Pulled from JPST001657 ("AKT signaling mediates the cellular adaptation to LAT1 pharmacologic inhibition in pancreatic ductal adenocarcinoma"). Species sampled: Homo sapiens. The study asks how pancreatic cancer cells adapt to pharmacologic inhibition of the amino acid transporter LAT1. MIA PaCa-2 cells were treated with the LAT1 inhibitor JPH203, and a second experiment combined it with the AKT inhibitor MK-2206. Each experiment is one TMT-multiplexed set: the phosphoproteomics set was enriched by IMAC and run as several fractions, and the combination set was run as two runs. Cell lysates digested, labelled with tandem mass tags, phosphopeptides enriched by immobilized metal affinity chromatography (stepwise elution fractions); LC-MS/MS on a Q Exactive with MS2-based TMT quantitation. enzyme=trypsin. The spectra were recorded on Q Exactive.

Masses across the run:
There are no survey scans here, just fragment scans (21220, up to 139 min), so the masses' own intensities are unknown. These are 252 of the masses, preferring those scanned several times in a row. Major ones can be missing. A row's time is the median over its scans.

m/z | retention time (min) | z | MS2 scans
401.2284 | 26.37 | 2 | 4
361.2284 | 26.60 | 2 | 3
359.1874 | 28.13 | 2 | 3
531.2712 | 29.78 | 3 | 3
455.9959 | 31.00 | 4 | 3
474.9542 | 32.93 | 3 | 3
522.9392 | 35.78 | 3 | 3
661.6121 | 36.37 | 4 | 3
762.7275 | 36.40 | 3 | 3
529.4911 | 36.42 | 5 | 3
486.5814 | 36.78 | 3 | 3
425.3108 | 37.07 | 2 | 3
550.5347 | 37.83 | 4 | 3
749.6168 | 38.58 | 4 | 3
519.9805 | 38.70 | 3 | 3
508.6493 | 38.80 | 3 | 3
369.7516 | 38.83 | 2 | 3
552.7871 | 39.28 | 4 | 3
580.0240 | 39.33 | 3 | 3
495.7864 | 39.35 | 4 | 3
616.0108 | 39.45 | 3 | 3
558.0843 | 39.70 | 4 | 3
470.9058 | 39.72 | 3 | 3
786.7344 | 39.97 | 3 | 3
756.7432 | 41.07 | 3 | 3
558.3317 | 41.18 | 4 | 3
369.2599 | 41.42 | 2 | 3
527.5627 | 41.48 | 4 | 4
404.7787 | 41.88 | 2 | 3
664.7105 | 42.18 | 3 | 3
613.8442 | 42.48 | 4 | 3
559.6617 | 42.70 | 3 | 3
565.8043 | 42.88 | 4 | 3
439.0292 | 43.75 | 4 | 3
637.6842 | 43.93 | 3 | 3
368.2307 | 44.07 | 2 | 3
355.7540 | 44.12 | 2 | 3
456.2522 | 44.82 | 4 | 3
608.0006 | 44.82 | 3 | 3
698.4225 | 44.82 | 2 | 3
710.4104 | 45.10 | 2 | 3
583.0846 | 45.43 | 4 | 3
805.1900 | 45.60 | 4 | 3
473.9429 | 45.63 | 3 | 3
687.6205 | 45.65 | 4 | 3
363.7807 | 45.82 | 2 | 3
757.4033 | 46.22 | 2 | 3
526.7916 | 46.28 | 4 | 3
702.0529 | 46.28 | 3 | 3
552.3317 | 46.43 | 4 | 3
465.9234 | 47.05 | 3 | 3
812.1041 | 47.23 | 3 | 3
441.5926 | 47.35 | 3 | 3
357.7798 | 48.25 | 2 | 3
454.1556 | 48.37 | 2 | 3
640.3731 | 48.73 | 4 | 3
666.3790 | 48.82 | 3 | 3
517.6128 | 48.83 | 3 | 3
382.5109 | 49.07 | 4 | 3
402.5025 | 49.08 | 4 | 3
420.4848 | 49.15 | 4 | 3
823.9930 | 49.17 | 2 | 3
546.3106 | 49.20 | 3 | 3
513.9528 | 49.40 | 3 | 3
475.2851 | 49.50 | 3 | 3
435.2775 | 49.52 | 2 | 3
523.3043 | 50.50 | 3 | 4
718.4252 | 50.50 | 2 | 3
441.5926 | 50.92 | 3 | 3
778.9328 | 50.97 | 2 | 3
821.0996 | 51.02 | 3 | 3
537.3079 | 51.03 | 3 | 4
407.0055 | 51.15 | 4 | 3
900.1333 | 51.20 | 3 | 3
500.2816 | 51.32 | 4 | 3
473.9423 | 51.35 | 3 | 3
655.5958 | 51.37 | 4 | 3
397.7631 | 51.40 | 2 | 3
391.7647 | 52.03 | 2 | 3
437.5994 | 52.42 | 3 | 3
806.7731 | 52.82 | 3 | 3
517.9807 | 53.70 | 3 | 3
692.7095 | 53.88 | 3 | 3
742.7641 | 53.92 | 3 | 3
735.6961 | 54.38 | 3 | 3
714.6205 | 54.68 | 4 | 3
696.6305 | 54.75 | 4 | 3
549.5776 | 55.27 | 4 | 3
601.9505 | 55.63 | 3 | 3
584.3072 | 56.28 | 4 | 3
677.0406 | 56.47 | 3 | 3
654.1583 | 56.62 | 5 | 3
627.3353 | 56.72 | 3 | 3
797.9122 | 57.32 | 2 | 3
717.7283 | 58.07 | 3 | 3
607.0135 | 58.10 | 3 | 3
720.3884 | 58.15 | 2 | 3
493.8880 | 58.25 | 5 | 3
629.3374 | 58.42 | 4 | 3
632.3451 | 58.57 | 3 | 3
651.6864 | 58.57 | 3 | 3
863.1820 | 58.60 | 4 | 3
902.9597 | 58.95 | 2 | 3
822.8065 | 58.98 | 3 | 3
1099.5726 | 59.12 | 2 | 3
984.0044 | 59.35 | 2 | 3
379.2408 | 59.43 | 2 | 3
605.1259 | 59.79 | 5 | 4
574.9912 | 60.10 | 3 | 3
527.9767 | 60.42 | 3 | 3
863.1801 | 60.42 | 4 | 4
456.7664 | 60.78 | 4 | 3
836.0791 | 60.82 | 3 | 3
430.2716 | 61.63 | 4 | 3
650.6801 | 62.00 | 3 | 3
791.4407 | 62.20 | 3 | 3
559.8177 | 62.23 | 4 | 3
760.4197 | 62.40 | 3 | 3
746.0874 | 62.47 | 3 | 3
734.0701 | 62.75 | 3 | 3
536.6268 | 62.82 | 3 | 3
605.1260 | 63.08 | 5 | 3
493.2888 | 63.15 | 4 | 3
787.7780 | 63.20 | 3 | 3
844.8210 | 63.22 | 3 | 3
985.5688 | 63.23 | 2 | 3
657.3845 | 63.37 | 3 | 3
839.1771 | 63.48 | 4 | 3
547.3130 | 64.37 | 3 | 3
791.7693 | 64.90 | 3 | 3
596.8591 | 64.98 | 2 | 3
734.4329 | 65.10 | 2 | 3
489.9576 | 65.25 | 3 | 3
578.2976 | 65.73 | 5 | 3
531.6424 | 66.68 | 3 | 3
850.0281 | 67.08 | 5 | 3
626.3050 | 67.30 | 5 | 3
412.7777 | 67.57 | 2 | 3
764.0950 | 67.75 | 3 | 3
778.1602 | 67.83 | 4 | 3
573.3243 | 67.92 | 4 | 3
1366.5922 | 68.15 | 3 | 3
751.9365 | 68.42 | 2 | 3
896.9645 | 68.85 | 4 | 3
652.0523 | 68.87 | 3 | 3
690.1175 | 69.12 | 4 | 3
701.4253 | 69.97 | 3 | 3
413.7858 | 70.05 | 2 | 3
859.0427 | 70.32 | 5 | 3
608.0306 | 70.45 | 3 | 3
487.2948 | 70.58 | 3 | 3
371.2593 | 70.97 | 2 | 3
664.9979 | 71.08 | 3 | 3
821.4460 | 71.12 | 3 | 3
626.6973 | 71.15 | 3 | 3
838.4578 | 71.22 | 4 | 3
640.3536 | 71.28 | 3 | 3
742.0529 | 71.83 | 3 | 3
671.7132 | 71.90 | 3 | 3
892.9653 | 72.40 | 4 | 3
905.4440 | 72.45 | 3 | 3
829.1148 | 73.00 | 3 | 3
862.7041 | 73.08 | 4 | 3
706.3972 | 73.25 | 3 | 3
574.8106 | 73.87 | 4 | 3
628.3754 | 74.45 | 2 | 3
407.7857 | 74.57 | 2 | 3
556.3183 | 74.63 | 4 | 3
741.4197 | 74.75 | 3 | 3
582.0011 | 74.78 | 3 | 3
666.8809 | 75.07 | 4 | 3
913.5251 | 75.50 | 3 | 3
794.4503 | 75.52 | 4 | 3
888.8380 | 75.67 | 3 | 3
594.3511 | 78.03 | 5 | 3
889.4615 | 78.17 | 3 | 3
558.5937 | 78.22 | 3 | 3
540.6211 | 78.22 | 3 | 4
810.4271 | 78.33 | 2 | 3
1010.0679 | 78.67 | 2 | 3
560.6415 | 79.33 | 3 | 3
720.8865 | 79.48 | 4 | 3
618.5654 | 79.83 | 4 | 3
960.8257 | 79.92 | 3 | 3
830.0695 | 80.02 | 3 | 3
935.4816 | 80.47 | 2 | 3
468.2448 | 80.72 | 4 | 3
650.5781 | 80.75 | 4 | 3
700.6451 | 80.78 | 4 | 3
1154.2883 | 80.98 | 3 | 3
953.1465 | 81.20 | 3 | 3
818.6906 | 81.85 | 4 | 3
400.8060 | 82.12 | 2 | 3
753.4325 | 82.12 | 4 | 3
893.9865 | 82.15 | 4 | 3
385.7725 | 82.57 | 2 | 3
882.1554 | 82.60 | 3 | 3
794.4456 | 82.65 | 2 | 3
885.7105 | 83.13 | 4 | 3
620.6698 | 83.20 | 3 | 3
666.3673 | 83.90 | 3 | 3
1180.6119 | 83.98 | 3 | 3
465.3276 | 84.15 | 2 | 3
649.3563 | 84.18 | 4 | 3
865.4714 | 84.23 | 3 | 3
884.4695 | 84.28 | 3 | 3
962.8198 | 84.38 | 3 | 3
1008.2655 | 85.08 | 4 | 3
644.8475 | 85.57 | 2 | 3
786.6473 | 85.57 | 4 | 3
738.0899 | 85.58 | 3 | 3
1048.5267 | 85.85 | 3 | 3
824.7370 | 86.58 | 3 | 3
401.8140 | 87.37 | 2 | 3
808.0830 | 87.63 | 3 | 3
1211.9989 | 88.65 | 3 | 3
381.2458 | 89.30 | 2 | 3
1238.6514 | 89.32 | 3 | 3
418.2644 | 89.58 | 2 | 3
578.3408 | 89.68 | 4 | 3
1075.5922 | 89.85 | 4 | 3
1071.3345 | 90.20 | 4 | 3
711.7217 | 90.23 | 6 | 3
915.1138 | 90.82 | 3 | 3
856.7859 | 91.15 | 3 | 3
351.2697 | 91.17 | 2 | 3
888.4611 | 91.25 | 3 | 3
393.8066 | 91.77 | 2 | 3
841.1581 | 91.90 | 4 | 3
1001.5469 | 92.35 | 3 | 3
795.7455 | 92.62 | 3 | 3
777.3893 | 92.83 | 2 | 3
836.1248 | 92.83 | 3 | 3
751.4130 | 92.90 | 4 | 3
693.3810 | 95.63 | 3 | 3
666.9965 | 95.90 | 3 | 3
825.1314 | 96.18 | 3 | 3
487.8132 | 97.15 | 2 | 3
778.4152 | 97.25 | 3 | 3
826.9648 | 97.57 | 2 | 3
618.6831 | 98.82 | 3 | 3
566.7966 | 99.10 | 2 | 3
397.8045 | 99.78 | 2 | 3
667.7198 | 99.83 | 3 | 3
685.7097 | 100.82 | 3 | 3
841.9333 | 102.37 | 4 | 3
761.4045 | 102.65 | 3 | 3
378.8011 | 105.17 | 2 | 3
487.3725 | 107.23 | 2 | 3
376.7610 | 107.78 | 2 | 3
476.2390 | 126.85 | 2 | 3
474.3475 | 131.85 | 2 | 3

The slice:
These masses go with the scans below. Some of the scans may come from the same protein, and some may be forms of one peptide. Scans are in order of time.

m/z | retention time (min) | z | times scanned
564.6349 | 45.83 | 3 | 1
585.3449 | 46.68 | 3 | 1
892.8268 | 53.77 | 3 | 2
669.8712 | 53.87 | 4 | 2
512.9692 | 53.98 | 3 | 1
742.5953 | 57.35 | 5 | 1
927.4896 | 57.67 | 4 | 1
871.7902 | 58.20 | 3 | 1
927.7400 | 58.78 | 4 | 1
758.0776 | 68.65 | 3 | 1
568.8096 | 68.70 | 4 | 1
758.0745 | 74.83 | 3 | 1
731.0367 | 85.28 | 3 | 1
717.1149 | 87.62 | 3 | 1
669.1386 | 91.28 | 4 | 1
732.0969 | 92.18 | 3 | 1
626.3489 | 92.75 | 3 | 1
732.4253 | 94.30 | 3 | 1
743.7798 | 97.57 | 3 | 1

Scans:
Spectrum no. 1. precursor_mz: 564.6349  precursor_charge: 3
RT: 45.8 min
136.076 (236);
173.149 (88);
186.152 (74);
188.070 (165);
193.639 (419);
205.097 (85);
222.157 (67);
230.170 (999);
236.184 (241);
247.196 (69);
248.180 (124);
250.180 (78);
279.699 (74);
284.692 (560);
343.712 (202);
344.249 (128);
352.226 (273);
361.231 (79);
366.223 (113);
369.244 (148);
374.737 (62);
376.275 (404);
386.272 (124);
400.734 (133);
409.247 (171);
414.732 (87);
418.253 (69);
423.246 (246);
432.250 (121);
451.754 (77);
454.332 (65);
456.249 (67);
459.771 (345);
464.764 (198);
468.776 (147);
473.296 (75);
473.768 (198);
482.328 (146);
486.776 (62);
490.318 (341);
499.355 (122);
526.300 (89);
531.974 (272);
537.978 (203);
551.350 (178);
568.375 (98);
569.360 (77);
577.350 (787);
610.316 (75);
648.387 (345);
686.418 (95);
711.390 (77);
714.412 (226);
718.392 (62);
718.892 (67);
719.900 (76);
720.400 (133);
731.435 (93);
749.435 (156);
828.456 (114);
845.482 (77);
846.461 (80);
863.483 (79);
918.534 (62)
Suggested sequence: (+229.16)-RLS(+79.97)YNTASNK(+229.16) (prob. 0.99)
Protein: Large ribosomal subunit protein eL34 (RPL34, P49207)
Peak labels:
m/z 230.170: cleaved tag
m/z 577.350: y3
m/z 284.692: b3-98^2+
m/z 193.639: b1^2+
m/z 376.275: y1
m/z 648.387: y4
m/z 490.318: y2
m/z 531.974: p-98^3+
m/z 423.246: b5-98^2+
m/z 136.076: Y immonium
m/z 473.768: b6-98^2+
m/z 749.435: y5
m/z 482.328: b2-17
m/z 386.272: b1
m/z 499.355: b2
m/z 366.223: b4-98^2+
m/z 568.375: b3-98
m/z 731.435: b4-98
m/z 863.483: y6
m/z 250.180: b2^2+
m/z 845.482: b5-98
m/z 473.296: y2-17

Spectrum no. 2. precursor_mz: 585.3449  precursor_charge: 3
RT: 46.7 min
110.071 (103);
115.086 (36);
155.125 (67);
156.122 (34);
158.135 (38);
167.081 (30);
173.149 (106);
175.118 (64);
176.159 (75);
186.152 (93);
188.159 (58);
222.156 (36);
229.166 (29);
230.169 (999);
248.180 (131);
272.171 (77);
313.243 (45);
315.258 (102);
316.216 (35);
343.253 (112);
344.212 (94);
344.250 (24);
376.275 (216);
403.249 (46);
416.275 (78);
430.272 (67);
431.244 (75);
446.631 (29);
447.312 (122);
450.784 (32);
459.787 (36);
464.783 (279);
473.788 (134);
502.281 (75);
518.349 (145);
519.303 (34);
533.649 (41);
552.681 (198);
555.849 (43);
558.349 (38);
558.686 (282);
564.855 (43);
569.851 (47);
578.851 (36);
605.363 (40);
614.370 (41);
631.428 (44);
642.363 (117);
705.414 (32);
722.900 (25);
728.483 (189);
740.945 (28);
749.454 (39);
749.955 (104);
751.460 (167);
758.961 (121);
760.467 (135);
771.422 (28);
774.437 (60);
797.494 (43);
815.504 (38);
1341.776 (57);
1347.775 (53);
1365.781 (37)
Suggested sequence: (+229.16)-NSAK(+229.16)S(+79.97)PLAAK(+229.16) (prob. 0.99)
Protein: Centriole and centriolar satellite protein OFD1 (OFD1, O75665)
Peak labels:
m/z 230.169: cleaved tag
m/z 464.783: b5-98^2+
m/z 376.275: y1
m/z 552.681: p-98^3+
m/z 728.483: y5
m/z 518.349: y3
m/z 447.312: y2
m/z 344.212: b1
m/z 431.244: b2
m/z 502.281: b3
m/z 430.272: b4^2+
m/z 569.851: b7-98^2+
m/z 403.249: a2
m/z 631.428: y4
m/z 316.216: y4^2+

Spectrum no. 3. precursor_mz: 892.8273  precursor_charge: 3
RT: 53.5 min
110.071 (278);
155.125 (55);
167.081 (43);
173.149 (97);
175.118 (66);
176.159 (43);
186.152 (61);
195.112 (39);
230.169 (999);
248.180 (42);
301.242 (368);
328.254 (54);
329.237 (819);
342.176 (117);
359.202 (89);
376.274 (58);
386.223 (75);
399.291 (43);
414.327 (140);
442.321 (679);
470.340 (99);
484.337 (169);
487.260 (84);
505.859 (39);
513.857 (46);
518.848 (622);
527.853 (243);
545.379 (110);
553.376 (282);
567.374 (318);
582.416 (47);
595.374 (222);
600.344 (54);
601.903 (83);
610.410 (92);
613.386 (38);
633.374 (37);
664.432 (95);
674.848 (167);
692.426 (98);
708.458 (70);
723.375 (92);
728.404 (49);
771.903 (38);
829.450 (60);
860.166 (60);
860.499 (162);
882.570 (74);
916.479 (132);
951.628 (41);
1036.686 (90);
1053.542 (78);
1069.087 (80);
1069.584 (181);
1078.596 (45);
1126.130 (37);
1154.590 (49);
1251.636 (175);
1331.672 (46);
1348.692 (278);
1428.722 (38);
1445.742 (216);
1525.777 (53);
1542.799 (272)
Suggested sequence: (+229.16)-VIPAK(+229.16)S(+79.97)PPPPTHSTQLGAPSR (prob. 0.99)
Protein: Myocyte-specific enhancer factor 2D (MEF2D, Q14814)
Peak labels:
m/z 230.169: cleaved tag
m/z 329.237: b1
m/z 442.321: b2
m/z 518.848: b6-98^2+
m/z 301.242: a1
m/z 567.374: b7-98^2+
m/z 1348.692: y13
m/z 110.071: H immonium
m/z 1542.799: y15
m/z 1445.742: y14
m/z 1069.584: y19-98^2+ M+1
m/z 1251.636: y12
m/z 484.337: b5^2+
m/z 674.848: y13^2+
m/z 860.499: p-98^3+ M+1
m/z 414.327: a2
m/z 916.479: y9
m/z 342.176: y3-17
m/z 664.432: b9-98^2+
m/z 723.375: y14^2+
m/z 610.410: b4
m/z 1036.686: b6-98
m/z 359.202: y3
m/z 487.260: y5
m/z 1069.087: y19-98^2+
m/z 1053.542: y10
m/z 175.118: y1
m/z 860.166: p-98^3+
m/z 829.450: y8
m/z 600.344: y6
m/z 1525.777: y15-17
m/z 1154.590: y11
m/z 728.404: y7
m/z 582.416: a4
m/z 1331.672: y13-17
m/z 195.112: internal-PP
m/z 771.903: y15^2+
m/z 1428.722: y14-17

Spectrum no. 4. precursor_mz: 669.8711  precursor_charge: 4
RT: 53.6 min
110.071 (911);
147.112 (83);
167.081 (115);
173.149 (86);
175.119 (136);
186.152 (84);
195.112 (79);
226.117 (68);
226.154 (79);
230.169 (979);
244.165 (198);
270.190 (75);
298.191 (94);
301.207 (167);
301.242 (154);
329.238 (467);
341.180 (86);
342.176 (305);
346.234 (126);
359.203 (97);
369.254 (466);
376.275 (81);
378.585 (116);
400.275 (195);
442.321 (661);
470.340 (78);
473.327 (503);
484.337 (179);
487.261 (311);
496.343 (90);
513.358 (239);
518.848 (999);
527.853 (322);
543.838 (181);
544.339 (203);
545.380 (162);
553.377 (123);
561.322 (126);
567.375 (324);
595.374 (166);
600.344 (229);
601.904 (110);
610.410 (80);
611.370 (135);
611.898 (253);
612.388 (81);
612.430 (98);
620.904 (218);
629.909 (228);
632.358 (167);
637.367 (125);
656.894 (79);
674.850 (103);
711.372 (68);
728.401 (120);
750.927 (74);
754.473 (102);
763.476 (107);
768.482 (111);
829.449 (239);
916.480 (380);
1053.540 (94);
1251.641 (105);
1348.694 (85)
The same neutral mass as scan 3, in a different charge state and at about the same time. Shared peaks include that scan's y6, y7, y8, y9, y10, y12, y13 and y13^2+.
Suggested sequence: (+229.16)-VIPAK(+229.16)S(+79.97)PPPPTHSTQLGAPSR (prob. 0.99)
Protein: Myocyte-specific enhancer factor 2D (MEF2D, Q14814)
Peak labels:
m/z 518.848: b6-98^2+
m/z 230.169: cleaved tag
m/z 110.071: H immonium
m/z 442.321: b2
m/z 329.238: b1
m/z 916.480: y9
m/z 567.375: b7-98^2+
m/z 487.261: y5
m/z 342.176: y3-17
m/z 829.449: y8
m/z 600.344: y6
m/z 484.337: b5^2+
m/z 301.242: a1
m/z 175.119: y1
m/z 728.401: y7
m/z 763.476: b11-98^2+
m/z 1251.641: y12
m/z 674.850: y13^2+
m/z 359.203: y3
m/z 1053.540: y10
m/z 1348.694: y13
m/z 610.410: b4
m/z 195.112: internal-PP
m/z 226.117: internal-GAP
m/z 711.372: y7-17

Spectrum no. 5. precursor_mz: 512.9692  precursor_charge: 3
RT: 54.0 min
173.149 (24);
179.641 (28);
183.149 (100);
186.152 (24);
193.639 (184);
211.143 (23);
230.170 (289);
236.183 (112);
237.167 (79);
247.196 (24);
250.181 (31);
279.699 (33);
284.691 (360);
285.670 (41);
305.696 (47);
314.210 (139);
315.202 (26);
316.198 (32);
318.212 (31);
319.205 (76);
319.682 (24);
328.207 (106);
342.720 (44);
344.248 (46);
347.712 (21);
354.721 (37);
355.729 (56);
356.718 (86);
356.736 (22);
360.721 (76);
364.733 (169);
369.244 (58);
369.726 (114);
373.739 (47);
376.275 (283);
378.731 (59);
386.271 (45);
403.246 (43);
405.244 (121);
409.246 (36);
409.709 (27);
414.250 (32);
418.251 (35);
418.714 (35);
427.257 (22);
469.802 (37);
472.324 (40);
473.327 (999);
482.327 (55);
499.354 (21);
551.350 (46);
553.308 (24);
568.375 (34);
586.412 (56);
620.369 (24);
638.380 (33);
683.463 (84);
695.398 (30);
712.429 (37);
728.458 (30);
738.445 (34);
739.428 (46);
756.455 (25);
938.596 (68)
Suggested sequence: (+229.16)-RLS(+79.97)STPLPK(+229.16) (prob. 0.95)
Protein: Centriole and centriolar satellite protein OFD1 (OFD1, O75665)
Peak labels:
m/z 473.327: y2
m/z 284.691: b3-98^2+
m/z 230.170: cleaved tag
m/z 376.275: y1
m/z 193.639: b1^2+
m/z 328.207: b4-98^2+
m/z 183.149: internal-PL-28
m/z 683.463: y4
m/z 237.167: y2^2+
m/z 378.731: b5-98^2+
m/z 586.412: y3
m/z 482.327: b2-17
m/z 386.271: b1
m/z 409.246: internal-TPLP
m/z 418.714: b5-18^2+
m/z 568.375: b3-98
m/z 250.181: b2^2+
m/z 756.455: b5-98
m/z 211.143: internal-PL
m/z 427.257: b6-98^2+
m/z 499.354: b2

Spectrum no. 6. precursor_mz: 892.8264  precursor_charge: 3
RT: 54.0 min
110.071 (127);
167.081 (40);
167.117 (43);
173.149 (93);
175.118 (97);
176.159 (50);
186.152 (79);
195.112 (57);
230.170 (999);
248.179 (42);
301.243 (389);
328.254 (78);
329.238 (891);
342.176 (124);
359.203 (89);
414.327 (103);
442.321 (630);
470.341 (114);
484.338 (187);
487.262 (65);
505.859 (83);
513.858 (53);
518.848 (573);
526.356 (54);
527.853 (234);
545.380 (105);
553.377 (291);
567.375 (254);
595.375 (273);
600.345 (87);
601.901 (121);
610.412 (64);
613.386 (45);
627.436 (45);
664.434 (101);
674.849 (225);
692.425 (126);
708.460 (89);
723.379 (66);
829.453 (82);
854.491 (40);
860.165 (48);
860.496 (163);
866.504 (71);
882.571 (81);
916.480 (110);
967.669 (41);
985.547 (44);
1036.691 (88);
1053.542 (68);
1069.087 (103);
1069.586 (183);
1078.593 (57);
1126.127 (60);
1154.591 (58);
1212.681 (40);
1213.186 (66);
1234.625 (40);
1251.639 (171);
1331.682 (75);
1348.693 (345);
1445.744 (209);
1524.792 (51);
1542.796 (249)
The same neutral mass as scan 4, in a different charge state and at about the same time. The peaks in common include scan 4's y5, y6, y8, y9, y10, y12, y13 and y13^2+.
Suggested sequence: (+229.16)-VIPAK(+229.16)S(+79.97)PPPPTHSTQLGAPSR (prob. 0.99)
Protein: Myocyte-specific enhancer factor 2D (MEF2D, Q14814)
Peak labels:
m/z 230.170: cleaved tag
m/z 329.238: b1
m/z 442.321: b2
m/z 518.848: b6-98^2+
m/z 301.243: a1
m/z 1348.693: y13
m/z 567.375: b7-98^2+
m/z 1542.796: y15
m/z 674.849: y13^2+
m/z 1445.744: y14
m/z 484.338: b5^2+
m/z 1069.586: y19-98^2+ M+1
m/z 1251.639: y12
m/z 110.071: H immonium
m/z 342.176: y3-17
m/z 916.480: y9
m/z 414.327: a2
m/z 1069.087: y19-98^2+
m/z 664.434: b9-98^2+
m/z 175.118: y1
m/z 359.203: y3
m/z 1036.691: b6-98
m/z 600.345: y6
m/z 829.453: y8
m/z 1053.542: y10
m/z 723.379: y14^2+
m/z 487.262: y5
m/z 610.412: b4
m/z 1154.591: y11
m/z 195.112: internal-PP
m/z 526.356: internal-PAK(+229.16)
m/z 1524.792: y15-18
m/z 860.165: p-98^3+
m/z 167.117: internal-PP-28
m/z 967.669: b5
m/z 1234.625: y12-17

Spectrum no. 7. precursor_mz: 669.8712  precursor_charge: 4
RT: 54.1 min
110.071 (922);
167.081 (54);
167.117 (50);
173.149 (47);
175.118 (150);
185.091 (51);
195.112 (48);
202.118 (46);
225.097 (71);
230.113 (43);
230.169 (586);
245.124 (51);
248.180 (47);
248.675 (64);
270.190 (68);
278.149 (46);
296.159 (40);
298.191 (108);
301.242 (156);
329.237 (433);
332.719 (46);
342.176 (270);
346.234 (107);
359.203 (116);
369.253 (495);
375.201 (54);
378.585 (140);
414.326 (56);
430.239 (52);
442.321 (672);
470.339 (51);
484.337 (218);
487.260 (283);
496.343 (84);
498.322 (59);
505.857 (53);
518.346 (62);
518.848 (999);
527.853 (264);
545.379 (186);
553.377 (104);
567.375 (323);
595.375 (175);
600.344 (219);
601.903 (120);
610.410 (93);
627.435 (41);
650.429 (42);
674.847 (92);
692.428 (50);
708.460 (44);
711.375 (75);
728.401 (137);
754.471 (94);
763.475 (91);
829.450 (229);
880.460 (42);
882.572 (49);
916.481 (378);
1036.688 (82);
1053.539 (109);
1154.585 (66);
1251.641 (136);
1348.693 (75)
Same precursor as scan 4. The peaks in common include that scan's y6, y7, y8, y9, y10, y12, y13 and y13^2+.
Suggested sequence: (+229.16)-VIPAK(+229.16)S(+79.97)PPPPTHSTQLGAPSR (prob. 0.99)
Protein: Myocyte-specific enhancer factor 2D (MEF2D, Q14814)
Peak labels:
m/z 518.848: b6-98^2+
m/z 110.071: H immonium
m/z 442.321: b2
m/z 230.169: cleaved tag
m/z 329.237: b1
m/z 916.481: y9
m/z 567.375: b7-98^2+
m/z 487.260: y5
m/z 342.176: y3-17
m/z 829.450: y8
m/z 600.344: y6
m/z 484.337: b5^2+
m/z 301.242: a1
m/z 175.118: y1
m/z 728.401: y7
m/z 1251.641: y12
m/z 359.203: y3
m/z 1053.539: y10
m/z 610.410: b4
m/z 674.847: y13^2+
m/z 763.475: b11-98^2+
m/z 1036.688: b6-98
m/z 1348.693: y13
m/z 711.375: y7-17
m/z 225.097: internal-HS
m/z 1154.585: y11
m/z 414.326: a2
m/z 167.081: internal-PS-18
m/z 430.239: y4
m/z 245.124: y2-17
m/z 185.091: internal-PS
m/z 167.117: internal-PP-28
m/z 195.112: internal-PP
m/z 202.118: internal-TQ-28
m/z 278.149: internal-PPT-18
m/z 230.113: internal-TQ
m/z 296.159: internal-PPT

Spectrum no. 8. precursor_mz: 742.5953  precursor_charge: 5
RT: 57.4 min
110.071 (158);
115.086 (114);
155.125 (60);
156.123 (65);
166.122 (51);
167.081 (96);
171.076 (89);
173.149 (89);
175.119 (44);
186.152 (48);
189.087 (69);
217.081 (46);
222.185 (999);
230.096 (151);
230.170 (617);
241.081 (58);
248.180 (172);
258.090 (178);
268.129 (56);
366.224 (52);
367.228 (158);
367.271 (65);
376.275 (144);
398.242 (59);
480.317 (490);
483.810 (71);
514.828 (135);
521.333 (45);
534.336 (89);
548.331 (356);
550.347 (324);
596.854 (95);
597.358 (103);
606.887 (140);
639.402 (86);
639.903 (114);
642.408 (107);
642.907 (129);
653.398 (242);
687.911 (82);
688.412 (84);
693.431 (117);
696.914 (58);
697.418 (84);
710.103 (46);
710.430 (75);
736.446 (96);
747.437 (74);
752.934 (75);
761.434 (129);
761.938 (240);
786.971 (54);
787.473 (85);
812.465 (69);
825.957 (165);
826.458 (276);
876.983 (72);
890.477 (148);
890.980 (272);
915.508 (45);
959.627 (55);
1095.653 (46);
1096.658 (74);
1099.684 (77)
Suggested sequence: (+229.16)-HIK(+229.16)EEPLSEEEPC(+57.02)TSTAIAS(+79.97)PEK(+229.16)K(+229.16) as its M+2 isotope (prob. 0.99)
Protein: Nucleolar protein 58 (NOP58, Q9Y2X3)
Peak labels:
m/z 230.170: cleaved tag
m/z 480.317: b2
m/z 548.331: b5^2+
m/z 550.347: y6-98^2+
m/z 826.458: b10^2+ M+1
m/z 890.980: b11^2+ M+1
m/z 653.398: b7^2+
m/z 761.938: b9^2+ M+1
m/z 258.090: internal-PC(+57.02)
m/z 825.957: b10^2+
m/z 110.071: H immonium
m/z 367.228: b1
m/z 230.096: internal-PC(+57.02)-28
m/z 890.477: b11^2+
m/z 376.275: y1
m/z 606.887: y7-98^2+
m/z 514.828: y5-98^2+
m/z 642.907: y8-98^2+ M+1
m/z 761.434: b9^2+
m/z 642.408: y8-98^2+
m/z 597.358: b6^2+ M+1
m/z 736.446: y10-98^2+
m/z 596.854: b6^2+
m/z 171.076: internal-TS-18
m/z 787.473: y11-98^2+ M+1
m/z 697.418: b8^2+ M+1
m/z 688.412: b8-18^2+ M+1
m/z 687.911: b8-18^2+
m/z 1099.684: y6-98
m/z 1096.658: b5 M+1
m/z 483.810: b4^2+
m/z 189.087: internal-TS
m/z 367.271: y2^2+
m/z 398.242: b6^3+
m/z 696.914: b8^2+
m/z 959.627: y4
m/z 786.971: y11-98^2+
m/z 217.081: internal-SE
m/z 1095.653: b5
m/z 915.508: y13-98^2+

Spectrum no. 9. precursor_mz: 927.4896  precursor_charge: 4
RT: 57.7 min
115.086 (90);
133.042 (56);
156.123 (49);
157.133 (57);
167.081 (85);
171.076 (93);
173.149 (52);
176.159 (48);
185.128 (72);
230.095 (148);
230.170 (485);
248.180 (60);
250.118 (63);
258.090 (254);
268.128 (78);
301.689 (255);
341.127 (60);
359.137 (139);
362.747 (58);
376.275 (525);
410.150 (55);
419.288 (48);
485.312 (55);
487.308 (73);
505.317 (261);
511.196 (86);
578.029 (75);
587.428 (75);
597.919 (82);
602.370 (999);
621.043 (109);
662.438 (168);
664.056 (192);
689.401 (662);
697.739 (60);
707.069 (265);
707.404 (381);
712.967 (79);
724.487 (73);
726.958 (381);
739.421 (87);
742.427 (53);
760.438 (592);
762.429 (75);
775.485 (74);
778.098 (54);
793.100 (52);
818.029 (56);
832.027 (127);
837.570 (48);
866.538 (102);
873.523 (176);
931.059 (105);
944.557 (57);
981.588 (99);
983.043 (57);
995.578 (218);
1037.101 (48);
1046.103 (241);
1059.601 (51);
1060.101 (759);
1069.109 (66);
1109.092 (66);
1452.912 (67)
Suggested sequence: (+229.16)-K(+229.16)HIK(+229.16)EEPLS(+79.97)EEEPC(+57.02)TSTAIASPEK(+229.16) (prob. 0.99)
Protein: Nucleolar protein 58 (NOP58, Q9Y2X3)
Peak labels:
m/z 602.370: y3
m/z 1060.101: b12-98^2+
m/z 689.401: y4
m/z 760.438: y5
m/z 376.275: y1
m/z 230.170: cleaved tag
m/z 726.958: b6^2+
m/z 505.317: y2
m/z 301.689: y3^2+
m/z 258.090: internal-PC(+57.02)
m/z 995.578: b11-98^2+
m/z 873.523: y6
m/z 662.438: b5^2+
m/z 230.095: internal-PC(+57.02)-28
m/z 359.137: internal-PC(+57.02)T
m/z 832.027: b8^2+
m/z 931.059: b10-98^2+
m/z 866.538: b9-98^2+
m/z 597.919: b4^2+
m/z 587.428: b1
m/z 775.485: b7^2+
m/z 724.487: b2
m/z 487.308: y2-18
m/z 185.128: internal-AI
m/z 1452.912: b6
m/z 1109.092: b12^2+
m/z 341.127: internal-PC(+57.02)T-18
m/z 362.747: b2^2+
m/z 157.133: internal-AI-28
m/z 944.557: y7
m/z 133.042: C(cam) immonium
m/z 742.427: y5-18
m/z 837.570: b3
m/z 419.288: b3^2+

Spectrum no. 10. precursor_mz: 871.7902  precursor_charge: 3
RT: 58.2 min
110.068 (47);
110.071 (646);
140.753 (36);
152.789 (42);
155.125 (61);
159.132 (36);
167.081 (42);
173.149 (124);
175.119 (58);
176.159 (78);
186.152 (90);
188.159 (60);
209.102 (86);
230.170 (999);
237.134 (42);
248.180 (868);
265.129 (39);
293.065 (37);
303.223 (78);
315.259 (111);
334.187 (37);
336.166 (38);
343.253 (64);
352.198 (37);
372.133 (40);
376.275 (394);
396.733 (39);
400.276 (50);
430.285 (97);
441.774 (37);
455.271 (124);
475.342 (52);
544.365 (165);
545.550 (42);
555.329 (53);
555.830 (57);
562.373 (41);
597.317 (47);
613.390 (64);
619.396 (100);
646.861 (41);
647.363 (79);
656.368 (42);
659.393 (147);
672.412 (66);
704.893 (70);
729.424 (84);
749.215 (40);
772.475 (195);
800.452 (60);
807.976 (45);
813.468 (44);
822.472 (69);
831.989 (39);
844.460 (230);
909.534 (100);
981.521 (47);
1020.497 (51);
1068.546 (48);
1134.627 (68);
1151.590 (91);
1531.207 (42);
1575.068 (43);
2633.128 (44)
Suggested sequence: (+229.16)-GISATLHVTSNPVHAADS(+79.97)PAK(+229.16) as its M+2 isotope (prob. 0.45) / (+229.16)-GISATLHVTSN(+0.98)PVHAADS(+79.97)PAK(+229.16) as its M+1 isotope (prob. 0.30) / (+229.16)-GISATLHVTS(+79.97)NPVHAADSPAK(+229.16) as its M+2 isotope (prob. 0.15)
Protein: Nuclear factor related to kappa-B-binding protein (NFRKB, Q6P4R8)
Peak labels (top candidate):
m/z 230.170: cleaved tag
m/z 110.071: H immonium
m/z 376.275: y1
m/z 772.475: b6
m/z 544.365: y3
m/z 659.393: b5
m/z 455.271: b7^2+
m/z 909.534: b7
m/z 430.285: y2-17
m/z 647.363: b11-18^2+ M+1
m/z 613.390: y4-98
m/z 555.830: b9^2+ M+1
m/z 555.329: b9^2+
m/z 400.276: b2
m/z 646.861: b11-18^2+
m/z 352.198: internal-TLH
m/z 334.187: internal-PVH

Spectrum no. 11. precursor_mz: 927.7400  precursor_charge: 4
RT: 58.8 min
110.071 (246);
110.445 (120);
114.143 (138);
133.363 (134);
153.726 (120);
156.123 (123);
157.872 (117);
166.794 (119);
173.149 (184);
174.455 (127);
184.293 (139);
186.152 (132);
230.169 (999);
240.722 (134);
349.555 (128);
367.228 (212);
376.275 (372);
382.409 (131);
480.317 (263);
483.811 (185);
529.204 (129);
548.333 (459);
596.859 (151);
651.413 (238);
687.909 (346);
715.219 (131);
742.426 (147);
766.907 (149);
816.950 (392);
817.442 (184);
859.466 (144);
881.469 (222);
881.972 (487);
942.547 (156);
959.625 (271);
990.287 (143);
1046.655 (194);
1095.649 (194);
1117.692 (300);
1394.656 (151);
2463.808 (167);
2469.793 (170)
Suggested sequence: (+229.16)-HIK(+229.16)EEPLS(+79.97)EEEPC(+57.02)TSTAIASPEK(+229.16)K(+229.16) as its M+1 isotope (prob. 0.98)
Protein: Nucleolar protein 58 (NOP58, Q9Y2X3)
Peak labels:
m/z 230.169: cleaved tag
m/z 881.972: b11-98^2+ M+1
m/z 548.333: b5^2+
m/z 816.950: b10-98^2+
m/z 376.275: y1
m/z 687.909: b8-98^2+
m/z 1117.692: y6
m/z 959.625: y4
m/z 480.317: b2
m/z 110.071: H immonium
m/z 651.413: y8^2+
m/z 881.469: b11-98^2+
m/z 367.228: b1
m/z 1046.655: y5
m/z 1095.649: b5
m/z 483.811: b4^2+
m/z 596.859: b6^2+
m/z 349.555: y5^3+

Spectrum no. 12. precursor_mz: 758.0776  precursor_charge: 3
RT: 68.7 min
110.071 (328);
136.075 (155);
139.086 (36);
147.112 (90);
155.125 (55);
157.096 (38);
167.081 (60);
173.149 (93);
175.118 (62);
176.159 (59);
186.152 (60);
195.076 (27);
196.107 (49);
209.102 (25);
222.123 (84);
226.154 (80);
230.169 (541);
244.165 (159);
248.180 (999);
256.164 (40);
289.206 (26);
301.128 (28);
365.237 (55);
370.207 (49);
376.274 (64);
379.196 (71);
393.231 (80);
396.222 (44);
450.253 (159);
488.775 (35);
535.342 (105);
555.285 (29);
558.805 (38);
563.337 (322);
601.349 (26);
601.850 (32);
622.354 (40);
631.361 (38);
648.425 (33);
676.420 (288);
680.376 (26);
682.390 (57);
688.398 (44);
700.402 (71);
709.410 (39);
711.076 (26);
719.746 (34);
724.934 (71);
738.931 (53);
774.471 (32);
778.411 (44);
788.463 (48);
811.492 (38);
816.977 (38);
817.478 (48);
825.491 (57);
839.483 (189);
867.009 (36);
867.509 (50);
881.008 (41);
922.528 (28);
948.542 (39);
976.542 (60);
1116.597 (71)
Suggested sequence: (+229.16)-YGLIYHASLVGQTS(+79.97)PK(+229.16) (prob. 0.40) / (+229.16)-YGLIYHAS(+79.97)LVGQTSPK(+229.16) (prob. 0.35) / (+229.16)-YGLIYHASLVGQT(+79.97)SPK(+229.16) (prob. 0.10)
Protein: Nucleolar protein 58 (NOP58, Q9Y2X3)
Peak labels (top candidate):
m/z 230.169: cleaved tag
m/z 110.071: H immonium
m/z 563.337: b3
m/z 676.420: b4
m/z 839.483: b5
m/z 450.253: b2
m/z 136.075: Y immonium
m/z 535.342: a3
m/z 393.231: b1
m/z 1116.597: b8-18
m/z 376.274: y1
m/z 976.542: b6
m/z 365.237: a1
m/z 948.542: a6
m/z 811.492: a5
m/z 558.805: b8-18^2+
m/z 488.775: b6^2+
m/z 648.425: a4

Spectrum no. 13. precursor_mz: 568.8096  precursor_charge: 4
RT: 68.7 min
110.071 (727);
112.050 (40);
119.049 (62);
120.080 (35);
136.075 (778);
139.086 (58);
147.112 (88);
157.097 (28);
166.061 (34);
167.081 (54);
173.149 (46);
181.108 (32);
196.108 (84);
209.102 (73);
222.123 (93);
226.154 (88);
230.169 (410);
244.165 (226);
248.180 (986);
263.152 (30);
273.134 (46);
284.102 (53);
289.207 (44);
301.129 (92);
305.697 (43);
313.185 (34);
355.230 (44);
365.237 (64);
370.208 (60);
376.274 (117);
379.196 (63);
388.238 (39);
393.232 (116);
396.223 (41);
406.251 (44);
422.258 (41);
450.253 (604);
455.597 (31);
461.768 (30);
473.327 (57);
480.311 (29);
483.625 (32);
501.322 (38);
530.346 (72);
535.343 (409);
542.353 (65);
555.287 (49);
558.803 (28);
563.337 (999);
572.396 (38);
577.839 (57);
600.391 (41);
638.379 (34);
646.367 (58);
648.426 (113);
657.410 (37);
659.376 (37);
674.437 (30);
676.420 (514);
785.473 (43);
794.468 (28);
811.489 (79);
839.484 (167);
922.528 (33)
Suggested sequence: (+229.16)-YGLIYHASLVGQTS(+79.97)PK(+229.16) (prob. 0.60) / (+229.16)-YGLIYHAS(+79.97)LVGQTSPK(+229.16) (prob. 0.30) / (+229.16)-YGLIYHASLVGQT(+79.97)SPK(+229.16) (prob. 0.05)
Protein: Nucleolar protein 58 (NOP58, Q9Y2X3)
Peak labels (top candidate):
m/z 563.337: b3
m/z 136.075: Y immonium
m/z 110.071: H immonium
m/z 450.253: b2
m/z 676.420: b4
m/z 230.169: cleaved tag
m/z 535.343: a3
m/z 839.484: b5
m/z 376.274: y1
m/z 393.232: b1
m/z 648.426: a4
m/z 301.129: internal-YH
m/z 811.489: a5
m/z 209.102: internal-HA
m/z 542.353: y3-98
m/z 365.237: a1
m/z 473.327: y2
m/z 273.134: internal-YH-28
m/z 422.258: a2
m/z 181.108: internal-HA-28
m/z 558.803: b8-18^2+
m/z 157.097: internal-VG

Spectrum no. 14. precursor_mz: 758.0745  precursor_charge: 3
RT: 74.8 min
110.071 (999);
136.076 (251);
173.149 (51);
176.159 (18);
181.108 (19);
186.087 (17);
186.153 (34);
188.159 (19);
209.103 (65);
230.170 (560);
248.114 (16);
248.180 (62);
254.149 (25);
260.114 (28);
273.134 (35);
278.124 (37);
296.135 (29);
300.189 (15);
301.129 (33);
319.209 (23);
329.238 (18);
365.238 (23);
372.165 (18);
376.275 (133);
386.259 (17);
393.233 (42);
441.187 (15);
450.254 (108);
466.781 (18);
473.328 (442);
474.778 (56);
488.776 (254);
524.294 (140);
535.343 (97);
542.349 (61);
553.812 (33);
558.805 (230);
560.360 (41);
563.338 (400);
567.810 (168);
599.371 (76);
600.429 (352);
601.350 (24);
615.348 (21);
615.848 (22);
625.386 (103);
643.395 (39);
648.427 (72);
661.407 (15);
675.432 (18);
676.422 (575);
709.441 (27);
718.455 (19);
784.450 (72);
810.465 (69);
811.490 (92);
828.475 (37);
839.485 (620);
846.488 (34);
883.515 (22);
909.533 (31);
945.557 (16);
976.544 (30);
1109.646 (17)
Suggested sequence: (+229.16)-YGLIYHAS(+79.97)LVGQTSPK(+229.16) (prob. 0.99)
Protein: Nucleolar protein 58 (NOP58, Q9Y2X3)
Peak labels:
m/z 110.071: H immonium
m/z 839.485: b5
m/z 676.422: b4
m/z 230.170: cleaved tag
m/z 473.328: y2
m/z 563.338: b3
m/z 488.776: b6^2+
m/z 136.076: Y immonium
m/z 558.805: b8-98^2+
m/z 524.294: b7^2+
m/z 376.275: y1
m/z 450.254: b2
m/z 535.343: a3
m/z 811.490: a5
m/z 648.427: a4
m/z 209.103: internal-HA
m/z 542.349: y3-18
m/z 393.233: b1
m/z 560.360: y3
m/z 643.395: y4-18
m/z 828.475: y6-18
m/z 273.134: internal-YH-28
m/z 846.488: y6
m/z 301.129: internal-YH
m/z 976.544: b6
m/z 365.238: a1
m/z 615.848: b9-98^2+ M+1
m/z 615.348: b9-98^2+
m/z 181.108: internal-HA-28
m/z 372.165: internal-YHA
m/z 186.087: internal-GQ
m/z 945.557: y7
m/z 661.407: y4

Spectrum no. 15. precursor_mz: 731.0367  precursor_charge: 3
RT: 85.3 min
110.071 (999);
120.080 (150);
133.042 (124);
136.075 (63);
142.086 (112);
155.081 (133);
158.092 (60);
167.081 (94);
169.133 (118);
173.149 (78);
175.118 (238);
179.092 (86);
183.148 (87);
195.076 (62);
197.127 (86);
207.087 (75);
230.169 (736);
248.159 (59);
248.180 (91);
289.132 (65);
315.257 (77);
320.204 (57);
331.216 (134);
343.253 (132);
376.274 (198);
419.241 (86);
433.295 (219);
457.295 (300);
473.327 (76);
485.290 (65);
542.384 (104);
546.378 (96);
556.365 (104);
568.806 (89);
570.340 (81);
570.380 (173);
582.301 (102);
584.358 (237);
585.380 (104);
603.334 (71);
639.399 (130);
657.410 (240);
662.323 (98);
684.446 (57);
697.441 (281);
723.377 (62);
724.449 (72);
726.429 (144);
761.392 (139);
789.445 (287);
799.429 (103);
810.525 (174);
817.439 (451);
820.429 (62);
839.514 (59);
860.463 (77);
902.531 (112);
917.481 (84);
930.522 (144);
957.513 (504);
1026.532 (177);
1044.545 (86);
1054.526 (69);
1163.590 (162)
Suggested sequence: (+229.16)-LNLSC(+57.02)IHS(+79.97)PVVNELMR (prob. 0.99)
Protein: Nucleolar protein 58 (NOP58, Q9Y2X3)
Peak labels:
m/z 110.071: H immonium
m/z 230.169: cleaved tag
m/z 957.513: y8
m/z 817.439: b5
m/z 457.295: b2
m/z 789.445: a5
m/z 657.410: b4
m/z 175.118: y1
m/z 1026.532: y9-98
m/z 570.380: b3
m/z 1163.590: y10-98
m/z 930.522: b6
m/z 761.392: y6
m/z 343.253: b1
m/z 639.399: b4-18
m/z 133.042: C(cam) immonium
m/z 169.133: internal-PV-28
m/z 902.531: a6
m/z 542.384: a3
m/z 799.429: b5-18
m/z 582.301: y10-98^2+
m/z 662.323: y5
m/z 568.806: b8-98^2+
m/z 197.127: internal-PV
m/z 419.241: y3
m/z 860.463: y7
m/z 315.257: a1
m/z 289.132: y2-17
m/z 158.092: y1-17

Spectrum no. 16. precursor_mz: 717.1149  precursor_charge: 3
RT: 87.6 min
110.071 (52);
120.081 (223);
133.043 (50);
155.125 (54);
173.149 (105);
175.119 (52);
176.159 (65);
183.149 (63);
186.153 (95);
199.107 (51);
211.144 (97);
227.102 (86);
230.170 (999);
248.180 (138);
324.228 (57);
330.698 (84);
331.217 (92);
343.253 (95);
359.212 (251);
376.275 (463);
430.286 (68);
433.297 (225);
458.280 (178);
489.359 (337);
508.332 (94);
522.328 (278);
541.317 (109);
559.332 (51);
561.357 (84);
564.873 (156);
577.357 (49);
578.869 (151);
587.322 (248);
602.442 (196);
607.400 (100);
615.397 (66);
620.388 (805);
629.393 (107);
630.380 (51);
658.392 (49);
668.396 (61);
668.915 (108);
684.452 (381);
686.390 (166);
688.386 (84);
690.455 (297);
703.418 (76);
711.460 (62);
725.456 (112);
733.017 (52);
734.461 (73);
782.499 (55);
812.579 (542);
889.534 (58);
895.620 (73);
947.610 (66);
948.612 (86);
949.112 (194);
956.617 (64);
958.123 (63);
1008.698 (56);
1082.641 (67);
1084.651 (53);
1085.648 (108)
Suggested sequence: (+229.16)-EVEVK(+229.16)LT(+79.97)PLILK(+229.16) (prob. 0.99)
Protein: Delta(14)-sterol reductase LBR (LBR, Q14739)
Peak labels:
m/z 230.170: cleaved tag
m/z 620.388: b7-98^2+
m/z 812.579: y5
m/z 376.275: y1
m/z 684.452: p-98^3+
m/z 489.359: y2
m/z 522.328: b5^2+
m/z 359.212: b1
m/z 587.322: b3
m/z 602.442: y3
m/z 458.280: b2
m/z 686.390: b4
m/z 578.869: b6^2+
m/z 725.456: b9-98^2+
m/z 668.915: b8-98^2+
m/z 211.144: internal-PL
m/z 331.217: a1
m/z 895.620: y6-98
m/z 430.286: a2
m/z 183.149: internal-PL-28
m/z 324.228: internal-PLI
m/z 1008.698: y7-98
m/z 733.017: y9-98^2+
m/z 559.332: a3
m/z 658.392: a4

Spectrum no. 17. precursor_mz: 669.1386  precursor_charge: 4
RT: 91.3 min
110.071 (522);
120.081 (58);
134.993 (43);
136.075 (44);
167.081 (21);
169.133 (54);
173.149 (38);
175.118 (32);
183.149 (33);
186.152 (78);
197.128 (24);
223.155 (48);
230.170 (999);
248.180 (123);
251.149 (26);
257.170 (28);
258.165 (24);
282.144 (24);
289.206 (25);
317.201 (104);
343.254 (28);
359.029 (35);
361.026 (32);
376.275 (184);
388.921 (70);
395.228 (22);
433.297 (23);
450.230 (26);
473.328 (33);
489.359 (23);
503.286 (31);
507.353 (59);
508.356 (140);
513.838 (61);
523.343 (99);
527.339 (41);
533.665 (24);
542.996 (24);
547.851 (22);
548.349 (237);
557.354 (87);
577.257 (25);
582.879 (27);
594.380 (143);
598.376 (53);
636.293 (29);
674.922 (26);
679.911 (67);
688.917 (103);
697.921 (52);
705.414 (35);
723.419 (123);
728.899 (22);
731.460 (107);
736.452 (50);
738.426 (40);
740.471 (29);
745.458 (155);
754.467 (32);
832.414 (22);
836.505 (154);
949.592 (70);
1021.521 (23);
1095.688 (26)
Suggested sequence: (+229.16)-SPLAAK(+229.16)S(+79.97)PPSLHLLEAFK(+229.16) (prob. 0.80) / (+229.16)-SPLAAK(+229.16)SPPS(+79.97)LHLLEAFK(+229.16) (prob. 0.15)
Protein: Centriole and centriolar satellite protein OFD1 (OFD1, O75665)
Peak labels (top candidate):
m/z 230.170: cleaved tag
m/z 110.071: H immonium
m/z 548.349: b7-98^2+
m/z 376.275: y1
m/z 745.458: b11-98^2+
m/z 836.505: y5
m/z 594.380: y3
m/z 723.419: y4
m/z 317.201: b1
m/z 688.917: b10-98^2+
m/z 523.343: y2
m/z 949.592: y6
m/z 513.838: b6^2+
m/z 120.081: F immonium
m/z 598.376: b4
m/z 223.155: internal-LH-28
m/z 527.339: b3
m/z 705.414: y4-18
m/z 1095.688: b7-98
m/z 251.149: internal-LH
m/z 289.206: a1
m/z 282.144: internal-PPS
m/z 395.228: internal-PPSL
m/z 728.899: b10-18^2+

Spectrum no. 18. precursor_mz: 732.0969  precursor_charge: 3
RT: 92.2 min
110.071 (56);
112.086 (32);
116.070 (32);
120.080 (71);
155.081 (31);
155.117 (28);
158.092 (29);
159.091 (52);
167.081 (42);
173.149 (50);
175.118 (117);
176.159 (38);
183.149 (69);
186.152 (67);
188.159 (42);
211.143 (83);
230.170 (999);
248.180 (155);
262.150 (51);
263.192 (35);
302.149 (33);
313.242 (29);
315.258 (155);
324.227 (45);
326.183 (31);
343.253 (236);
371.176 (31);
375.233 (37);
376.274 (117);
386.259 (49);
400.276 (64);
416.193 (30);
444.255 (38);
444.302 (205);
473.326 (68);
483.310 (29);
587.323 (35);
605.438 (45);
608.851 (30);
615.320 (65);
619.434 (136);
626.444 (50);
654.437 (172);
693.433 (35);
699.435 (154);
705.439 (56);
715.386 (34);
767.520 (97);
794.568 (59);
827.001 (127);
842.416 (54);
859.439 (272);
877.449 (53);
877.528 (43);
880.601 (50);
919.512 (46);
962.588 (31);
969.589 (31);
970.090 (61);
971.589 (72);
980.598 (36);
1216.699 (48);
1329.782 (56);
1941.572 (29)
Suggested sequence: (+229.16)-LTPLILK(+229.16)PFGNS(+79.97)ISR (prob. 0.98)
Protein: Delta(14)-sterol reductase LBR (LBR, Q14739)
Peak labels:
m/z 230.170: cleaved tag
m/z 859.439: y8-98
m/z 343.253: b1
m/z 444.302: b2
m/z 654.437: b4
m/z 315.258: a1
m/z 699.435: p-98^3+
m/z 619.434: b7^2+
m/z 827.001: y13-98^2+
m/z 175.118: y1
m/z 767.520: b5
m/z 211.143: internal-PL
m/z 120.080: F immonium
m/z 183.149: internal-PL-28
m/z 615.320: y6-98
m/z 794.568: internal-PLILK(+229.16)
m/z 1329.782: y10-98
m/z 262.150: y2
m/z 626.444: a4
m/z 880.601: b6
m/z 1216.699: y9-98
m/z 324.227: internal-PLI
m/z 877.528: y14-98^2+
m/z 444.255: y4-98
m/z 375.233: y3
m/z 302.149: internal-PFG
m/z 112.086: R-17 immonium
m/z 608.851: y9-98^2+
m/z 416.193: internal-PFGN
m/z 158.092: y1-17

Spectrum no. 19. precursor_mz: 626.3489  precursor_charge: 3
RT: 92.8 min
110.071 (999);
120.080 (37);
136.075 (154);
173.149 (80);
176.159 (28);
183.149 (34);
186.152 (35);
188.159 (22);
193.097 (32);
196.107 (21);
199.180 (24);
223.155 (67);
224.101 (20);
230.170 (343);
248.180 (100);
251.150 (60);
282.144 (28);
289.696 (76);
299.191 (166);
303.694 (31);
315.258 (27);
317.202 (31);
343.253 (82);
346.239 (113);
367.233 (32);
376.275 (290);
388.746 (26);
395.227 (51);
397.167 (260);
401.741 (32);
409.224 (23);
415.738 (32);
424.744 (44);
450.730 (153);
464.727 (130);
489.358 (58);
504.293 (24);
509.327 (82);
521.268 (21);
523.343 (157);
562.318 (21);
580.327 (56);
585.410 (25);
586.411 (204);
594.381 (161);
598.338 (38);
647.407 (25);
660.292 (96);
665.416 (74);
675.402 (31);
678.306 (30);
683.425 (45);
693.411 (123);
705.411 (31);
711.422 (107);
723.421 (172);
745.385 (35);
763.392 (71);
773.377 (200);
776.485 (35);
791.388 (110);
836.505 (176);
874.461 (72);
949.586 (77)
Suggested sequence: (+229.16)-S(+79.97)PPSLHLLEAFK(+229.16) (prob. 0.99)
Protein: Centriole and centriolar satellite protein OFD1 (OFD1, O75665)
Peak labels:
m/z 110.071: H immonium
m/z 230.170: cleaved tag
m/z 376.275: y1
m/z 397.167: b1
m/z 773.377: b5-18
m/z 836.505: y5
m/z 723.421: y4
m/z 594.381: y3
m/z 523.343: y2
m/z 464.727: b6^2+
m/z 693.411: b5-98
m/z 791.388: b5
m/z 660.292: b4-18
m/z 949.586: y6
m/z 763.392: a5
m/z 223.155: internal-LH-28
m/z 251.150: internal-LH
m/z 580.327: b4-98
m/z 395.227: internal-PPSL
m/z 120.080: F immonium
m/z 415.738: b6-98^2+
m/z 705.411: y4-18
m/z 678.306: b4
m/z 282.144: internal-PPS
m/z 521.268: b7^2+

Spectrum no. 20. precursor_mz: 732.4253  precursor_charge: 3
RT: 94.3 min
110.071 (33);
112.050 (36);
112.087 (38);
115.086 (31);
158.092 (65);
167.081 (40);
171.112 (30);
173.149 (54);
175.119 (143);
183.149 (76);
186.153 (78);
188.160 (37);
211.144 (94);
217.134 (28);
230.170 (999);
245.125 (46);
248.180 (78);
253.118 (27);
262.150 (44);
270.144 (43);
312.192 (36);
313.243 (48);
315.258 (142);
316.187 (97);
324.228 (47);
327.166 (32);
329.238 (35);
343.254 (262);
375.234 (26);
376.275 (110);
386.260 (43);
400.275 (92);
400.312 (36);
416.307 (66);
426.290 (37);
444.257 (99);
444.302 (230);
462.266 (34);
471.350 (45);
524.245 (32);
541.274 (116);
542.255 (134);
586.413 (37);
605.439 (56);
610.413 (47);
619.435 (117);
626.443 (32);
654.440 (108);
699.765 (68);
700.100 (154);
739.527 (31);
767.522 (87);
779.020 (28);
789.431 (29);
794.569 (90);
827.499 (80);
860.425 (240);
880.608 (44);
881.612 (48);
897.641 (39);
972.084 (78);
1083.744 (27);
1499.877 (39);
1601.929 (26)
Against scan 18, the neutral mass is about 0.99 Da heavier. The peaks in common include that scan's b2, b4, b5, b6, b7^2+, y1, y2 and y3.
Suggested sequence: (+229.16)-LTPLILK(+229.16)PFGN(+0.98)S(+79.97)ISR (prob. 0.90)
Protein: Delta(14)-sterol reductase LBR (LBR, Q14739)
Peak labels:
m/z 230.170: cleaved tag
m/z 343.254: b1
m/z 860.425: y8-98
m/z 444.302: b2
m/z 700.100: p-98^3+ M+1
m/z 175.119: y1
m/z 315.258: a1
m/z 619.435: b7^2+
m/z 654.440: b4
m/z 444.257: y4-98
m/z 794.569: internal-PLILK(+229.16)
m/z 767.522: b5
m/z 827.499: y13-98^2+
m/z 699.765: p-98^3+
m/z 416.307: a2
m/z 158.092: y1-17
m/z 881.612: b6 M+1
m/z 324.228: internal-PLI
m/z 245.125: y2-17
m/z 880.608: b6
m/z 262.150: y2
m/z 112.087: R-17 immonium
m/z 426.290: b2-18
m/z 312.192: internal-TPL
m/z 626.443: a4
m/z 739.527: a5
m/z 375.234: y3

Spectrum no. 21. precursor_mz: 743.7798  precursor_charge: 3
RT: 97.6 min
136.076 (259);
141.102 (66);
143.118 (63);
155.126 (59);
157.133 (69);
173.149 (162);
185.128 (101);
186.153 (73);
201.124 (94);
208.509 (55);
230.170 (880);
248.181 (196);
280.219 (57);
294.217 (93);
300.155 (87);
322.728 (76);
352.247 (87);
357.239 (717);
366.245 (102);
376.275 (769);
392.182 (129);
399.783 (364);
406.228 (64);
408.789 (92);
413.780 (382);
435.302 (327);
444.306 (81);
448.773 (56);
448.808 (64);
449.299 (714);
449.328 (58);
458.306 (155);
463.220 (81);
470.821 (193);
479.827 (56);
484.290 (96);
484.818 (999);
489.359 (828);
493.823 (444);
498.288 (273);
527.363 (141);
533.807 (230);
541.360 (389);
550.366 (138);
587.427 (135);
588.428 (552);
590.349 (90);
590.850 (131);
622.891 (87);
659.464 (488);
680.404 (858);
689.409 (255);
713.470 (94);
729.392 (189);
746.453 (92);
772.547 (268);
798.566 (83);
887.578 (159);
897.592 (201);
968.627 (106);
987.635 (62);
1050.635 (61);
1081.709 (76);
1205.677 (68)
Suggested sequence: (+229.16)-K(+229.16)GS(+79.97)LAALYDLAVLK(+229.16) (prob. 0.99)
Protein: Nuclear factor related to kappa-B-binding protein (NFRKB, Q6P4R8)
Peak labels:
m/z 484.818: b6-98^2+
m/z 230.170: cleaved tag
m/z 680.404: b9-98^2+
m/z 489.359: y2
m/z 376.275: y1
m/z 357.239: b3-98^2+
m/z 449.299: b5-98^2+
m/z 588.428: y3
m/z 659.464: y4
m/z 541.360: b7-98^2+
m/z 413.780: b4-98^2+
m/z 498.288: b5^2+
m/z 772.547: y5
m/z 136.076: Y immonium
m/z 533.807: b6^2+
m/z 897.592: b5-98
m/z 729.392: b9^2+
m/z 887.578: y6
m/z 587.427: b1
m/z 590.850: b7^2+ M+1
m/z 392.182: internal-LYD
m/z 968.627: b6-98
m/z 185.128: internal-LA
m/z 713.470: b3-98
m/z 294.217: b1^2+
m/z 590.349: b7^2+
m/z 622.891: b8-98^2+
m/z 300.155: internal-DLA
m/z 463.220: internal-ALYD
m/z 1081.709: b7-98
m/z 322.728: b2^2+
m/z 157.133: internal-LA-28
m/z 406.228: b3^2+
m/z 1050.635: y7

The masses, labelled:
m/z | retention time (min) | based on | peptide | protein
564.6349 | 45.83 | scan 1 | (+229.16)-RLS(+79.97)YNTASNK(+229.16) | RPL34
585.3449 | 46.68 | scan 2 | (+229.16)-NSAK(+229.16)S(+79.97)PLAAK(+229.16) | OFD1
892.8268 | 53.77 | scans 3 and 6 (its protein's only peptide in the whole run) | (+229.16)-VIPAK(+229.16)S(+79.97)PPPPTHSTQLGAPSR | MEF2D (rests on one peptide)
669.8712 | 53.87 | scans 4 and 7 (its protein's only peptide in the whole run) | (+229.16)-VIPAK(+229.16)S(+79.97)PPPPTHSTQLGAPSR | MEF2D (rests on one peptide)
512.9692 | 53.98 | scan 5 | (+229.16)-RLS(+79.97)STPLPK(+229.16) | OFD1
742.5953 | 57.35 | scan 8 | (+229.16)-HIK(+229.16)EEPLSEEEPC(+57.02)TSTAIAS(+79.97)PEK(+229.16)K(+229.16) as its M+2 isotope | NOP58
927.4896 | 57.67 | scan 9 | (+229.16)-K(+229.16)HIK(+229.16)EEPLS(+79.97)EEEPC(+57.02)TSTAIASPEK(+229.16) | NOP58
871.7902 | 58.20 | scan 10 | (+229.16)-GISATLHVTSNPVHAADS(+79.97)PAK(+229.16) as its M+2 isotope (modification uncertain) | NFRKB
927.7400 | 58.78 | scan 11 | (+229.16)-HIK(+229.16)EEPLS(+79.97)EEEPC(+57.02)TSTAIASPEK(+229.16)K(+229.16) as its M+1 isotope | NOP58
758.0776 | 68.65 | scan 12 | (+229.16)-YGLIYHASLVGQTS(+79.97)PK(+229.16) (site uncertain) | NOP58
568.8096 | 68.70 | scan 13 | (+229.16)-YGLIYHASLVGQTS(+79.97)PK(+229.16) (site uncertain) | NOP58
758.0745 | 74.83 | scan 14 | (+229.16)-YGLIYHAS(+79.97)LVGQTSPK(+229.16) | NOP58
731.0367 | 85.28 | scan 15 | (+229.16)-LNLSC(+57.02)IHS(+79.97)PVVNELMR | NOP58
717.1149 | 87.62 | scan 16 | (+229.16)-EVEVK(+229.16)LT(+79.97)PLILK(+229.16) | LBR
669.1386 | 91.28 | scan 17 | (+229.16)-SPLAAK(+229.16)S(+79.97)PPSLHLLEAFK(+229.16) (site uncertain) | OFD1
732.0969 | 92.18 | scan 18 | (+229.16)-LTPLILK(+229.16)PFGNS(+79.97)ISR | LBR
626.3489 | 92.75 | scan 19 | (+229.16)-S(+79.97)PPSLHLLEAFK(+229.16) | OFD1
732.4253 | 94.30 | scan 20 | (+229.16)-LTPLILK(+229.16)PFGN(+0.98)S(+79.97)ISR | LBR
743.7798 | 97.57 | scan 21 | (+229.16)-K(+229.16)GS(+79.97)LAALYDLAVLK(+229.16) | NFRKB

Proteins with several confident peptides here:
- Scans 2, 5, 17 and 19: 4 peptides of Centriole and centriolar satellite protein OFD1 (OFD1, O75665). These scans cover residues 659-680 and 733-741 of its 1012 residues.
- Scans 8, 9, 11, 12, 13, 14 and 15: 4 peptides of Nucleolar protein 58 (NOP58, Q9Y2X3). These scans cover residues 102-117, 338-353 and 494-518 of its 529 residues.
- Scans 10 and 21: 2 peptides of Nuclear factor related to kappa-B-binding protein (NFRKB, Q6P4R8). These scans cover residues 296-309 and 1005-1025 of its 1299 residues.
- Scans 16, 18 and 20: 2 peptides of Delta(14)-sterol reductase LBR (LBR, Q14739). These scans cover residues 112-131 of its 615 residues.